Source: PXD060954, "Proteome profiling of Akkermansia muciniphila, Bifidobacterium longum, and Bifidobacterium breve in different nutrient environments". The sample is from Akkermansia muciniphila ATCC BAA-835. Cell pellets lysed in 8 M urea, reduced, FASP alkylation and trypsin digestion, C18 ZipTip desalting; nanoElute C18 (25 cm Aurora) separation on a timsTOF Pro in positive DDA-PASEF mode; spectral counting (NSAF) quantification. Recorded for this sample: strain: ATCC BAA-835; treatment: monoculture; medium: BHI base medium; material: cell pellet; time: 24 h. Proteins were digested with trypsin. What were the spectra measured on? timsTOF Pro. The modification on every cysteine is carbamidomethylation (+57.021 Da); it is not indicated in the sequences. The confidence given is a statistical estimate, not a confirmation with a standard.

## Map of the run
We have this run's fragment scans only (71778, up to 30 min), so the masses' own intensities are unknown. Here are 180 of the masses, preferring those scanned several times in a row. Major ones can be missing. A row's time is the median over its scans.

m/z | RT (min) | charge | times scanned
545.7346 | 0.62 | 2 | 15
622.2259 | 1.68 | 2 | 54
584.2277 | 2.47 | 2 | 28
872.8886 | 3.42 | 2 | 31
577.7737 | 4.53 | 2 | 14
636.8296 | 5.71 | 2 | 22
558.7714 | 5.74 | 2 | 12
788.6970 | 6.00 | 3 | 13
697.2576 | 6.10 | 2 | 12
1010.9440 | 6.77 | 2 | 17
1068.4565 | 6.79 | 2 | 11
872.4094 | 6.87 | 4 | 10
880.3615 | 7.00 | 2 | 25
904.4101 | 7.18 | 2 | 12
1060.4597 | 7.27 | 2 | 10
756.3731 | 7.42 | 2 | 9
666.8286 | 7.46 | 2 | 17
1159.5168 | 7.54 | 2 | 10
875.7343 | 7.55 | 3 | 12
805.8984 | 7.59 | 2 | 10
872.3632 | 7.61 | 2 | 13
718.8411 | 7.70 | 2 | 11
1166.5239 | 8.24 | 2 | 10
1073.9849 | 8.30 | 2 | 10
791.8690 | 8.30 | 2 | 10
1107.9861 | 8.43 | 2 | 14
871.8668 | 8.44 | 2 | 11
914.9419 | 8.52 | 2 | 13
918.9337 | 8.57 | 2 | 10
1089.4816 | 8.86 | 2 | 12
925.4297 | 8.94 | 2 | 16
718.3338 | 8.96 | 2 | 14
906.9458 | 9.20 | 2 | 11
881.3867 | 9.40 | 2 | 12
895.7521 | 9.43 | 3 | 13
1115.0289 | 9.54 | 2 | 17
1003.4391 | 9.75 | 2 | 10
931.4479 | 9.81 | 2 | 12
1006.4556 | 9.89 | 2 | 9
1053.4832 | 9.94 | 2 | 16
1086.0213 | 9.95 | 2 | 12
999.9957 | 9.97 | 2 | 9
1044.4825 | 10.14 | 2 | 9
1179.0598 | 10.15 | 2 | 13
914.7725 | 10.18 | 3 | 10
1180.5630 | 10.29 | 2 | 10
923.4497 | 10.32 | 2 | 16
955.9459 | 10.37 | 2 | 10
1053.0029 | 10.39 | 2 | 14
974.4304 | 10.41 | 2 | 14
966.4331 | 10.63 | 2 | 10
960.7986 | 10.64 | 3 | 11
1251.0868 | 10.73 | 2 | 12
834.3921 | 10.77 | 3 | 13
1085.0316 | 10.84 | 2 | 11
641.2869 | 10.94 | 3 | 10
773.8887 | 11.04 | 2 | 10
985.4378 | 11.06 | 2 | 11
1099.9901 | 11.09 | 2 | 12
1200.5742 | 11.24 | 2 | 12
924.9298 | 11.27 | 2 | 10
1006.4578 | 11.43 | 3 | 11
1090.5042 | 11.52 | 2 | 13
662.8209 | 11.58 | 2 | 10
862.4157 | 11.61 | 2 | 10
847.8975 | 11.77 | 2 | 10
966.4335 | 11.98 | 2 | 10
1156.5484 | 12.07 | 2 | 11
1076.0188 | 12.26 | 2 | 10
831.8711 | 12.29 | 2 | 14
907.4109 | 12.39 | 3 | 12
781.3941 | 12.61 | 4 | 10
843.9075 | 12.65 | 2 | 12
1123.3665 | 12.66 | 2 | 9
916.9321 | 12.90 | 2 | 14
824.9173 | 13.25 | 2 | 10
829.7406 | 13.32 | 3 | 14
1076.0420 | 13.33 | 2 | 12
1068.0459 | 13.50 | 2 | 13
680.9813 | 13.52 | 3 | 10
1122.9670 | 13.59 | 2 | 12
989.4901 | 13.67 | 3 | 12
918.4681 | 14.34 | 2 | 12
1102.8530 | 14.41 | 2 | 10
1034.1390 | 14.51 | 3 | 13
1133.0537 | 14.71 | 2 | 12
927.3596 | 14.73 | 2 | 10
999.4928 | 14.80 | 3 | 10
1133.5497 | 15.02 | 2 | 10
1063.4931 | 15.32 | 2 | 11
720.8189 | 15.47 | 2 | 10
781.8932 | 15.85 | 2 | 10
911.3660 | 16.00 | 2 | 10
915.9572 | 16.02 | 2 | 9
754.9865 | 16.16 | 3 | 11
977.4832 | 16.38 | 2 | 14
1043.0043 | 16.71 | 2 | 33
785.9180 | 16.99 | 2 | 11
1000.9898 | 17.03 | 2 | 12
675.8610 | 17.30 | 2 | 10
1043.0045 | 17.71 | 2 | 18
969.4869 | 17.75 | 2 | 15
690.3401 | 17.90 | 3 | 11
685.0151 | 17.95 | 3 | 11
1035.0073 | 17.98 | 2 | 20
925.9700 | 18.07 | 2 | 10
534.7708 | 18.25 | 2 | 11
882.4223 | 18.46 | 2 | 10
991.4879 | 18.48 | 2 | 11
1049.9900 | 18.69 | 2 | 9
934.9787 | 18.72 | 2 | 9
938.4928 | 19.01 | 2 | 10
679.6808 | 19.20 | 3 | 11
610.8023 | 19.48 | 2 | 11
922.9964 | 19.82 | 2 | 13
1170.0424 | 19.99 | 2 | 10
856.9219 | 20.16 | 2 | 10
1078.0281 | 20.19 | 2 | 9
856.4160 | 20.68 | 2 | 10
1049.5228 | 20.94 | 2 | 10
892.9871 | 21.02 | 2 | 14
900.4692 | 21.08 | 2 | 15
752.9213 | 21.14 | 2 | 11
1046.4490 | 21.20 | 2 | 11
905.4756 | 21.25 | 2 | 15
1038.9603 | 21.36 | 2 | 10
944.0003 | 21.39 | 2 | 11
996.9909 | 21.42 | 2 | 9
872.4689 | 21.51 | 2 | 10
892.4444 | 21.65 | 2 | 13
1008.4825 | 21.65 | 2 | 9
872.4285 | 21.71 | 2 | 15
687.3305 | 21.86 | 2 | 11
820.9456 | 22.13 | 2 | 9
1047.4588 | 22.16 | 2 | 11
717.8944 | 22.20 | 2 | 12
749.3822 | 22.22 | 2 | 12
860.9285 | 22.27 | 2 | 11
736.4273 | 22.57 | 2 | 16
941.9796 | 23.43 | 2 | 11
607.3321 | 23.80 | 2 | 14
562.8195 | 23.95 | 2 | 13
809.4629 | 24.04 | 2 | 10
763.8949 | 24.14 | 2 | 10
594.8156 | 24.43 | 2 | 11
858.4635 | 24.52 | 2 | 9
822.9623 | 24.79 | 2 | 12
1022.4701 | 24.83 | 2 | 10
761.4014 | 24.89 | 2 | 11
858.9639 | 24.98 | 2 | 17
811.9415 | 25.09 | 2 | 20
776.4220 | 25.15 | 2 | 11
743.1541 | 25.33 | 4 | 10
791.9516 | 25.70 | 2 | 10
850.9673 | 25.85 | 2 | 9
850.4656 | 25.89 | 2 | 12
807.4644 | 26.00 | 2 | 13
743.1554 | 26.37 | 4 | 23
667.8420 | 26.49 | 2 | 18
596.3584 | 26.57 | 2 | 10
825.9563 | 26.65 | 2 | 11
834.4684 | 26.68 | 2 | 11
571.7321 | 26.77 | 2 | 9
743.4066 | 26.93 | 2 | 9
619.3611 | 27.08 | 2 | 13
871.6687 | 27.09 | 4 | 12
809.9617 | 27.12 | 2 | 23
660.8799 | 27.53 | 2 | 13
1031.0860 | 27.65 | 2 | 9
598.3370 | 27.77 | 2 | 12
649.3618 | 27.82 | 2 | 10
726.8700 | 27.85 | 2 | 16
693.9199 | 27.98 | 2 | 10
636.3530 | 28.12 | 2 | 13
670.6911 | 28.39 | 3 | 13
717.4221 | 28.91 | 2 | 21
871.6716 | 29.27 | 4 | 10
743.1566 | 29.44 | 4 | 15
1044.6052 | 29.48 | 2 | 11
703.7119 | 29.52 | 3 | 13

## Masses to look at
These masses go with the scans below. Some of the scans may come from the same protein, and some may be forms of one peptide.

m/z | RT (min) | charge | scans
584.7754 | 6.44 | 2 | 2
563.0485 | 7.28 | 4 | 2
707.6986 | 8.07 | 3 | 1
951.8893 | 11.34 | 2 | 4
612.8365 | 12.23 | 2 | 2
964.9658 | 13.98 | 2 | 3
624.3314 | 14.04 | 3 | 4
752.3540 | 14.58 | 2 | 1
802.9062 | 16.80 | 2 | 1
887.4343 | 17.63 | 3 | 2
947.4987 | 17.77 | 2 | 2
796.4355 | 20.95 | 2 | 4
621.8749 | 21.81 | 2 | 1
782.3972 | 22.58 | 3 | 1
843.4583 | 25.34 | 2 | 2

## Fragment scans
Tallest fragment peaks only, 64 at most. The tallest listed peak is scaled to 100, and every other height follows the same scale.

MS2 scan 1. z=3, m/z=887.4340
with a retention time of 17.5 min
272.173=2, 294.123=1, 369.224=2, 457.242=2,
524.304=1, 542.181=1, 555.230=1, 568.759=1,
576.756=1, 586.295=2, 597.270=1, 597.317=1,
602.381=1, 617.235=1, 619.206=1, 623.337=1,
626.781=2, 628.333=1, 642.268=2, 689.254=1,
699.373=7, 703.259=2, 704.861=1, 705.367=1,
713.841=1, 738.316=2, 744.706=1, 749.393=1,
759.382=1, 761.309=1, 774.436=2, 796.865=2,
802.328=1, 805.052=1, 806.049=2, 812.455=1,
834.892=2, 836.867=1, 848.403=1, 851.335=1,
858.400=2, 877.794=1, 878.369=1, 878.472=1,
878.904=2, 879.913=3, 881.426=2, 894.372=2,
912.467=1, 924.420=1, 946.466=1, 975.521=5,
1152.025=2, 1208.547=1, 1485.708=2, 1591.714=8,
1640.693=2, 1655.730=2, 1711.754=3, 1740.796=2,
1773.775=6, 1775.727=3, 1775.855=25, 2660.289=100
Candidate peptides: no confident match

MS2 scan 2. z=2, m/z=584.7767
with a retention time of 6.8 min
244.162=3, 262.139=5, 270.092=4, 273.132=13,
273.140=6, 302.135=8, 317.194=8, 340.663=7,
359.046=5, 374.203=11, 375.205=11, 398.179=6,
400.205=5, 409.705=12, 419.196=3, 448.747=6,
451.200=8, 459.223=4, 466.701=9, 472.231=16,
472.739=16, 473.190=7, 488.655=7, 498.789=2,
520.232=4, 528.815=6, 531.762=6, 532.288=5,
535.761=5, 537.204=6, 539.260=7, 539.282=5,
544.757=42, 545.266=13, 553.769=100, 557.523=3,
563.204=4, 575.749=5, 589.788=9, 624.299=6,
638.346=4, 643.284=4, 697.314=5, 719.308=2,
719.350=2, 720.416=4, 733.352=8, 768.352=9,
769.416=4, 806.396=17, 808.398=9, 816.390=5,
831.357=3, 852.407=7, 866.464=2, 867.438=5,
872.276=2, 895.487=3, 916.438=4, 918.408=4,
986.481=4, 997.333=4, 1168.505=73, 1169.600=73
Candidate peptides: no reliable match

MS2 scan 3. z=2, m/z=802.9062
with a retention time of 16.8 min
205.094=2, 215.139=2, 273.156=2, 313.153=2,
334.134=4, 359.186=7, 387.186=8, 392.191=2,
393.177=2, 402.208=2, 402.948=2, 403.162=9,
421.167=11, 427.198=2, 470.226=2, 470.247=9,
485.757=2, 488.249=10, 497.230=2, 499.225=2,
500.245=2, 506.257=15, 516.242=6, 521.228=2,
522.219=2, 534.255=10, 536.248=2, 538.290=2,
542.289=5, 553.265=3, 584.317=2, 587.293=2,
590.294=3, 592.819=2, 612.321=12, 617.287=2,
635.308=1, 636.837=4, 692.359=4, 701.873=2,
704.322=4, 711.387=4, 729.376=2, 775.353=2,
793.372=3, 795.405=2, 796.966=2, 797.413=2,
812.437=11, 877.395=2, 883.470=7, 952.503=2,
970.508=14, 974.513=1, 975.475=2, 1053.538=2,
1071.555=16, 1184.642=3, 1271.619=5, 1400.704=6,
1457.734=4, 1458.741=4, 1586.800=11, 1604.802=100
Candidate peptides:
1) FGESITSATVAAWHK: 99%
Protein: Dihydrolipoyllysine-residue succinyltransferase (Amuc_1692, B2UM66)
Ion assignments: 205.094 is b2+, 215.139 is int. IT, 334.134 is b3+, 387.186 is int. GESI, 393.177 is a4+, 403.162 is b4-H2O+, 421.167 is b4+, 470.247 is y3+, 485.757 is y9++, 506.257 is a5+, 516.242 is b5-H2O+, 534.255 is b5+, 584.317 is y11-NH3++, 592.819 is y11++, 612.321 is y5+, 617.287 is b6-H2O+, 635.308 is b6+, 692.359 is y13-NH3++, 704.322 is b7-H2O+, 711.387 is y6+, 729.376 is y14++, 775.353 is b8-H2O+, 793.372 is b8+, 795.405 is y7-NH3+, 812.437 is y7+, 883.470 is y8+, 952.503 is y9-H2O+, 970.508 is y9+, 975.475 is b10-H2O+, 1053.538 is y10-H2O+, 1071.555 is y10+, 1184.642 is y11+, 1400.704 is y13+, 1457.734 is y14+, 1458.741 is y14+ isotope, 1604.802 is precursor+

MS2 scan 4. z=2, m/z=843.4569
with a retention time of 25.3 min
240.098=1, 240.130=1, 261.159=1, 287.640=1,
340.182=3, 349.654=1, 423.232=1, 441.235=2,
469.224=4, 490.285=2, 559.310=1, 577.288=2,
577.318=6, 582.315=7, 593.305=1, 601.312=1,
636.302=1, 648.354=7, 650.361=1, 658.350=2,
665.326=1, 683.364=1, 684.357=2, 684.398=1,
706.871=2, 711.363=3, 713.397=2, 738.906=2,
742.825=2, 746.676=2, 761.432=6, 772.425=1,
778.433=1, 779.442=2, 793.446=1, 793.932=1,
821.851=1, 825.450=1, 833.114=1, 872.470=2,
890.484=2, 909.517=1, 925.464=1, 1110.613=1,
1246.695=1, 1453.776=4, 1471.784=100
Candidate peptides:
1) TLPELELELASLTEK: 90%
Protein: Dihydrolipoyllysine-residue succinyltransferase (Amuc_1692, B2UM66)
Ion assignments: 441.235 is b4+, 469.224 is int. PELE, 490.285 is y4+, 559.310 is y5-H2O+, 577.318 is y5+, 582.315 is int. PELEL, 648.354 is y6+, 683.364 is b6+, 761.432 is y7+, 778.433 is b7-H2O+, 872.470 is y8-H2O+, 890.484 is y8+, 1453.776 is y13-H2O+, 1471.784 is y13+

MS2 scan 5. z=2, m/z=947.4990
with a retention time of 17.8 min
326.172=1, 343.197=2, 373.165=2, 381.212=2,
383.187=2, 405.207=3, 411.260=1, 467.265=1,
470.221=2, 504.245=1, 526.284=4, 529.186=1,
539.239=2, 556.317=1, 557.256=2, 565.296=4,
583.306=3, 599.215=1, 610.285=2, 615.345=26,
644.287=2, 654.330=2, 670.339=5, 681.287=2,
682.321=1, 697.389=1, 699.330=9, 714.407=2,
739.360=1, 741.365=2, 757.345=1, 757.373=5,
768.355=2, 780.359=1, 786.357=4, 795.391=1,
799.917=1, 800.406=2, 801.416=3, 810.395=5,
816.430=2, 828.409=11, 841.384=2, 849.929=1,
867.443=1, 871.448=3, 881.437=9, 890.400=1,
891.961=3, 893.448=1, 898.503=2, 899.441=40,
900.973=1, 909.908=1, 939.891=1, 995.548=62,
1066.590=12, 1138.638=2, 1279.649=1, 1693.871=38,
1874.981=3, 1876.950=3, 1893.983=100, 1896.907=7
Candidate peptides:
1) ISPLDGSSAAPPSVPLETR: 99%
Protein: Dihydrolipoyllysine-residue succinyltransferase (Amuc_1692, B2UM66)
Ion assignments: 326.172 is int. PLD, 381.212 is int. PPSV, 405.207 is y3+, 411.260 is b4+, 470.221 is int. PLDGS, 526.284 is b5+, 557.256 is int. PLDGSS, 565.296 is b6-H2O+, 583.306 is b6+, 615.345 is y5+, 670.339 is b7+, 697.389 is y6-NH3+, 714.407 is y6+, 739.360 is b8-H2O+, 757.373 is b8+, 810.395 is b9-H2O+, 828.409 is b9+, 871.448 is a10+, 881.437 is b10-H2O+, 898.503 is y8+, 899.441 is b10+, 995.548 is y9+, 1066.590 is y10+, 1279.649 is b14+, 1693.871 is y17+, 1893.983 is precursor+

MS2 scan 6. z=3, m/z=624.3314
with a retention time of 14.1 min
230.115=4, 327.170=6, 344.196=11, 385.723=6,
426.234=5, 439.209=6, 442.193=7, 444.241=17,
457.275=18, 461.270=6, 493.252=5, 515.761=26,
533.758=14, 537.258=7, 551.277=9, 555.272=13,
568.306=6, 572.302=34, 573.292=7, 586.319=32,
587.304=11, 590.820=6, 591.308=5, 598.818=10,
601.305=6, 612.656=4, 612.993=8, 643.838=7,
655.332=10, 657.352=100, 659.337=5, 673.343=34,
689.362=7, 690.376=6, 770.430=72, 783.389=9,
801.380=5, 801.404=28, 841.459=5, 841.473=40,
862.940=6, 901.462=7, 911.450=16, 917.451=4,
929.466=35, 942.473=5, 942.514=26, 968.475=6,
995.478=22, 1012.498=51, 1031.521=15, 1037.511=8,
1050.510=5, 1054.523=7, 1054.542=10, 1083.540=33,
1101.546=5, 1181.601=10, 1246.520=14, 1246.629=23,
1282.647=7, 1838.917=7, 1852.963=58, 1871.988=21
Candidate peptides:
1) WKPNFQWNDPRVRK: 30%
Protein: Probable lipid II flippase MurJ (murJ, B2ULM3), if the peptide is right
Ion assignments: 551.277 is b8++, 590.820 is y9-H2O++, 591.308 is y9-NH3++, 655.332 is b5-H2O+, 673.343 is b5+, 783.389 is b6-H2O+, 801.404 is b6+, 862.940 is b13++, 1101.546 is b8+, 1181.601 is y9-NH3+

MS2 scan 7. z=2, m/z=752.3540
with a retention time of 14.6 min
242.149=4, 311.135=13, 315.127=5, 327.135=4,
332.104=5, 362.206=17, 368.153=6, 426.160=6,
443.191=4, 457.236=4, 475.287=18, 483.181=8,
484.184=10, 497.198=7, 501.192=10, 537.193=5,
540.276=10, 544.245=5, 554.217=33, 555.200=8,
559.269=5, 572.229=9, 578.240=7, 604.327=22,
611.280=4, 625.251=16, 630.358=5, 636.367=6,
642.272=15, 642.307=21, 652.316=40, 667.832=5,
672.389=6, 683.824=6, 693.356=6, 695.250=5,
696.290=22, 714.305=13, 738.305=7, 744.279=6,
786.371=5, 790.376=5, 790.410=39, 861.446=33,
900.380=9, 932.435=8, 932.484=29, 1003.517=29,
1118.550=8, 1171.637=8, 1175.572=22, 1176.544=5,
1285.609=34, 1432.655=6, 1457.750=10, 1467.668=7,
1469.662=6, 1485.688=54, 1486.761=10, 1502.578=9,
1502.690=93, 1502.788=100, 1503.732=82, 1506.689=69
Candidate peptides:
1) EAQGDAAAWELTNK: 99%
Protein: Probable lipid II flippase MurJ (murJ, B2ULM3)
Ion assignments: 311.135 is b3-H2O+, 315.127 is int. GDAA, 362.206 is y3+, 368.153 is b4-H2O+, 475.287 is y4+, 483.181 is b5-H2O+, 501.192 is b5+, 554.217 is b6-H2O+, 555.200 is b6-NH3+, 572.229 is b6+, 604.327 is y5+, 625.251 is b7-H2O+, 652.316 is y12++, 696.290 is b8-H2O+, 714.305 is b8+, 790.410 is y6+, 861.446 is y7+, 900.380 is b9+, 932.484 is y8+, 1003.517 is y9+, 1118.550 is y10+, 1175.572 is y11+, 1285.609 is y12-H2O+

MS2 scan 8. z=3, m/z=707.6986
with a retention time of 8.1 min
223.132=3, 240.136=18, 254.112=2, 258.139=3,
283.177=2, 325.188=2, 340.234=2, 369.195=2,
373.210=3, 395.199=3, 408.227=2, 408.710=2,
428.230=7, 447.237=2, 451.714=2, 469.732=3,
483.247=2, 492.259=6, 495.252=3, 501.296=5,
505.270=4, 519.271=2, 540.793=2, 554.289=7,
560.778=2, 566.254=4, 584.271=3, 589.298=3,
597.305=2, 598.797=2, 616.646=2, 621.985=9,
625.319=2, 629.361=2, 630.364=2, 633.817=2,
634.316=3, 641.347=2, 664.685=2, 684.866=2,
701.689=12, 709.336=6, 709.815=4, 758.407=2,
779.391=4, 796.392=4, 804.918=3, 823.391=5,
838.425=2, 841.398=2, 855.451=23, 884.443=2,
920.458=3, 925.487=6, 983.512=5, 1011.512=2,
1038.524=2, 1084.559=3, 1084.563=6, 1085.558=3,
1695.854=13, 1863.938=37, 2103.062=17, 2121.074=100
Candidate peptides:
1) EKPASGPSSPVTGAPEQKPEK: 99%
Protein: Dihydrolipoyllysine-residue succinyltransferase (Amuc_1692, B2UM66)
Ion assignments: 240.136 is b2-H2O+, 373.210 is y3+, 408.227 is b4-H2O+, 428.230 is y7++, 469.732 is b10++, 483.247 is y9-H2O++, 492.259 is y9++, 495.252 is b5-H2O+, 501.296 is y4+, 519.271 is b11++, 560.778 is b12-H2O++, 589.298 is b13-H2O++, 621.985 is y19+++, 629.361 is y5+, 633.817 is b14++, 634.316 is b14++ isotope, 664.685 is y20+++, 701.689 is precursor-H2O+++, 758.407 is y6+, 796.392 is y16-NH3++, 804.918 is y16++, 823.391 is b9-H2O+, 838.425 is y7-NH3+, 841.398 is b9+, 855.451 is y7+, 920.458 is b10-H2O+, 983.512 is y9+, 1084.563 is y10+, 1085.558 is y10+ isotope, 1695.854 is y17+, 1863.938 is y19+, 2121.074 is precursor+

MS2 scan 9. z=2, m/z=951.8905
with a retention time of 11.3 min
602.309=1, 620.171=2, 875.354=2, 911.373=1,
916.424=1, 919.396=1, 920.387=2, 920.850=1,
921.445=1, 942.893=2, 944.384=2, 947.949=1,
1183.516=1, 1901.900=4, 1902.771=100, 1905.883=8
Candidate peptides: not identified

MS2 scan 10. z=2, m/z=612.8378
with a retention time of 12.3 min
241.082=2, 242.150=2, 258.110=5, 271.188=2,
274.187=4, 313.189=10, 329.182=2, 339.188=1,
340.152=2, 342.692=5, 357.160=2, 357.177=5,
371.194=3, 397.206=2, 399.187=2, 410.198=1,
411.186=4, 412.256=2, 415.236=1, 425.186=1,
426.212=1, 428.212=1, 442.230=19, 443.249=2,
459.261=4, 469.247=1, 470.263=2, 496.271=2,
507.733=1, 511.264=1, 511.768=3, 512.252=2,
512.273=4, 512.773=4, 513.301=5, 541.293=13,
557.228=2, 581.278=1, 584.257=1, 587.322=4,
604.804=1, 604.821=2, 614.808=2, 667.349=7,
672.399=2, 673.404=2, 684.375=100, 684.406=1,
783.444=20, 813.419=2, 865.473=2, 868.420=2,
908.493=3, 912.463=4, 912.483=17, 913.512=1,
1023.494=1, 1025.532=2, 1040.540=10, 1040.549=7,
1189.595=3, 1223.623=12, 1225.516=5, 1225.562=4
Candidate peptides:
1) ALQEVPQVNAR: 99%
Protein: Dihydrolipoyllysine-residue succinyltransferase (Amuc_1692, B2UM66)
Ion assignments: 242.150 is int. LQ, 313.189 is b3+, 342.692 is y6++, 357.177 is int. QEV, 442.230 is b4+, 459.261 is y4+, 511.768 is y9-H2O++, 512.273 is y9-NH3++, 512.773 is y9-NH3++ isotope, 513.301 is a5+, 541.293 is b5+, 587.322 is y5+, 667.349 is y6-NH3+, 684.375 is y6+, 783.444 is y7+, 865.473 is b8+, 912.483 is y8+, 1040.549 is y9+

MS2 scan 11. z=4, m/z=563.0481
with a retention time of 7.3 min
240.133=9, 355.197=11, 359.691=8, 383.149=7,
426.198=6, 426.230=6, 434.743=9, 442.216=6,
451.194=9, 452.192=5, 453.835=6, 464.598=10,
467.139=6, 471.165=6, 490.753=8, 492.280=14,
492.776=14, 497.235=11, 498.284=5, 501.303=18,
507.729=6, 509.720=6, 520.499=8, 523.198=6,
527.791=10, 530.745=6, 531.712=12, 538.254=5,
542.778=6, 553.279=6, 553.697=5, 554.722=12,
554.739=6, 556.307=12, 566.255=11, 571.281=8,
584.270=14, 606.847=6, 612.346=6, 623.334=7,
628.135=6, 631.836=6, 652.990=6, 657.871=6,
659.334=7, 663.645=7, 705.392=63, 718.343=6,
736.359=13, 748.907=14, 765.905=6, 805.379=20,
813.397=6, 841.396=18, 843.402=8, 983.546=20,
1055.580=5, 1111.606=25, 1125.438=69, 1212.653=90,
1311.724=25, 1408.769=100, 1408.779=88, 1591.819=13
Against scan 8, the neutral mass is about 128.09 Da heavier. The peaks in common include that scan's b9+. Shifted by that mass, divided by the ion's charge: scan 8's y3+ to 501.303 (y4+ here), y7+ to 983.546 (y8+ here), y7++ to 492.280 (y8++ here), y9+ to 1111.606 (y10+ here), y9++ to 556.307 (y10++ here).
Candidate peptides:
1) EKPASGPSSPVTGAPEQKPEKK: 90%
Protein: Dihydrolipoyllysine-residue succinyltransferase (Amuc_1692, B2UM66)
Ion assignments: 240.133 is b2-H2O+, 355.197 is b3+, 426.198 is int. APEQ, 426.230 is b4+, 434.743 is y7-H2O++, 492.280 is y8++, 497.235 is int. PASGPS, 501.303 is y4+, 527.791 is y9++, 556.307 is y10++, 736.359 is b8-H2O+, 841.396 is b9+, 983.546 is y8+, 1111.606 is y10+, 1212.653 is y11+, 1311.724 is y12+, 1408.779 is y13+

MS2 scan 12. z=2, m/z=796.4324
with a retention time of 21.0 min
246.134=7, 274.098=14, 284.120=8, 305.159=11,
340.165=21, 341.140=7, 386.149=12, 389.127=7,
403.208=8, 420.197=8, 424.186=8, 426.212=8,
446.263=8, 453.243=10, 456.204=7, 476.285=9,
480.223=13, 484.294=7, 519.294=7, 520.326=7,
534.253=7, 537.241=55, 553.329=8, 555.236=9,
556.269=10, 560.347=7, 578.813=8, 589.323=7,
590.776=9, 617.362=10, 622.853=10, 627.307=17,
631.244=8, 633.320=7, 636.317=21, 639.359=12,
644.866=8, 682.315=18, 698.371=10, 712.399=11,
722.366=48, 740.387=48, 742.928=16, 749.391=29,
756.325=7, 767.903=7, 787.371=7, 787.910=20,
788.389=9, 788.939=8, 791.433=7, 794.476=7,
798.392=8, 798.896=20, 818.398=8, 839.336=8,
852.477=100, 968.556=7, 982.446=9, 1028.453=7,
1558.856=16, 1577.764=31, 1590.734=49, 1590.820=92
Candidate peptides: unassigned

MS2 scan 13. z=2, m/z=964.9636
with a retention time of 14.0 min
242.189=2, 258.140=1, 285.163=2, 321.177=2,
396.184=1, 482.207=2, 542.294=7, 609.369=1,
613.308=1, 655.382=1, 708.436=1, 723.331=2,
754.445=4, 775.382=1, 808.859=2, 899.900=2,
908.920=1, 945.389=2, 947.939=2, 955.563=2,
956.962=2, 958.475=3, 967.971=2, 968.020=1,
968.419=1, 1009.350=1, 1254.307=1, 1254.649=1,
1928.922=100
Candidate peptides: none found

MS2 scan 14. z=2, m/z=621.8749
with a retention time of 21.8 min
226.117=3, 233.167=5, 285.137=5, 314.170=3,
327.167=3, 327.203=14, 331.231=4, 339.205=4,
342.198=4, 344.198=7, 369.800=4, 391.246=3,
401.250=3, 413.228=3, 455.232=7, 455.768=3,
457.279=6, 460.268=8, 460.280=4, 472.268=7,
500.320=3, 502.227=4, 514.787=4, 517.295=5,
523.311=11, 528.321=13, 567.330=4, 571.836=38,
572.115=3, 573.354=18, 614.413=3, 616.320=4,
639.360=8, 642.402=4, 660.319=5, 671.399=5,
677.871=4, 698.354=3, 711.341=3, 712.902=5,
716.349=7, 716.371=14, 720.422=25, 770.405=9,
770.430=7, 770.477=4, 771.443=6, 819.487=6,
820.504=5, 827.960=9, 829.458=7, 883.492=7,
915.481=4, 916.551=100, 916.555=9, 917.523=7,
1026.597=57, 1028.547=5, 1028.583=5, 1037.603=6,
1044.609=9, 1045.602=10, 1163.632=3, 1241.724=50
Candidate peptides:
1) VVQPVFLALEK: 99%
Protein: Probable lipid II flippase MurJ (murJ, B2ULM3)
Ion assignments: 314.170 is int. ALE, 327.203 is b3+, 344.198 is int. PVF, 401.250 is y7-H2O++, 457.279 is int. PVFL, 460.280 is y4+, 528.321 is int. PVFLA, 573.354 is y5+, 720.422 is y6+, 819.487 is y7+, 916.551 is y8+, 1026.597 is y9-H2O+, 1044.609 is y9+

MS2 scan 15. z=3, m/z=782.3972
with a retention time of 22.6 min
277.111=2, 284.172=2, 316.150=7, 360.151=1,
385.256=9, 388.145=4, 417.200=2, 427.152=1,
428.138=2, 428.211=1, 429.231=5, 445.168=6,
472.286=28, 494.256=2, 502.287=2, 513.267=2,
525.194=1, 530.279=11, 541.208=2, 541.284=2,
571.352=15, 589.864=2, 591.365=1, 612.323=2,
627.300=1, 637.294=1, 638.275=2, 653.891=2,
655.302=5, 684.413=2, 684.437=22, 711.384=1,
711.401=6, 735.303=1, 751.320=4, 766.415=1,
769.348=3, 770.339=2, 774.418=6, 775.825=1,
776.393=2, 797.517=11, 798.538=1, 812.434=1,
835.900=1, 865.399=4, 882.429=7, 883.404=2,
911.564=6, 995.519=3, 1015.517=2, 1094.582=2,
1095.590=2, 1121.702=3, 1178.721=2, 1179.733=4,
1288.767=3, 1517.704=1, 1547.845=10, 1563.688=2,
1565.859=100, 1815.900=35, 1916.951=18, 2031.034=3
Relative to scan 3, this peptide measures about 740.37 Da heavier. The peaks in common include that scan's y5+, y6+ and y7+.
Candidate peptides:
1) SDILTPNFGESITSATVAAWHK: 90%
Protein: Dihydrolipoyllysine-residue succinyltransferase (Amuc_1692, B2UM66)
Ion assignments: 284.172 is y2+, 316.150 is b3+, 429.231 is b4+, 502.287 is a5+, 530.279 is b5+, 541.284 is y4+, 612.323 is y5+, 711.401 is y6+, 776.393 is precursor-H2O+++, 812.434 is y7+, 1015.517 is y19++, 1815.900 is y17+, 1916.951 is y18+

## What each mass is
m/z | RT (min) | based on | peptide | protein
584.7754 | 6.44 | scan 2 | unknown | -
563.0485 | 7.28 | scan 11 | EKPASGPSSPVTGAPEQKPEKK | Dihydrolipoyllysine-residue succinyltransferase (B2UM66)
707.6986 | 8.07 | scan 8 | EKPASGPSSPVTGAPEQKPEK | Dihydrolipoyllysine-residue succinyltransferase (B2UM66)
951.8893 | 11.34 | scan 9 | unknown | -
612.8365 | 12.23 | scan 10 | ALQEVPQVNAR | Dihydrolipoyllysine-residue succinyltransferase (B2UM66)
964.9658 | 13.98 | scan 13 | unknown | -
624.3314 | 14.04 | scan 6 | WKPNFQWNDPRVRK (only a guess) | murJ, if the peptide is right
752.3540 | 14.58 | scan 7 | EAQGDAAAWELTNK | murJ
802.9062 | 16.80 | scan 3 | FGESITSATVAAWHK | Dihydrolipoyllysine-residue succinyltransferase (B2UM66)
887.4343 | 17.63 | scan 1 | unknown | -
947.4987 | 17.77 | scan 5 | ISPLDGSSAAPPSVPLETR | Dihydrolipoyllysine-residue succinyltransferase (B2UM66)
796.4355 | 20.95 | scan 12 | unknown | -
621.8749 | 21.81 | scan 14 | VVQPVFLALEK | murJ
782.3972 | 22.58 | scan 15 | SDILTPNFGESITSATVAAWHK | Dihydrolipoyllysine-residue succinyltransferase (B2UM66)
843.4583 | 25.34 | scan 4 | TLPELELELASLTEK | Dihydrolipoyllysine-residue succinyltransferase (B2UM66)

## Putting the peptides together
- Scans 3, 4, 5, 8, 10, 11 and 15: 7 peptides of Dihydrolipoyllysine-residue succinyltransferase (Amuc_1692, B2UM66). These scans cover residues 2-23, 74-114, 206-216 and 252-266 of its 363 residues.
- Scans 7 and 14: 2 peptides of Probable lipid II flippase MurJ (murJ, B2ULM3). These scans cover residues 73-86 and 373-383 of its 521 residues. Scan 6 may belong here too.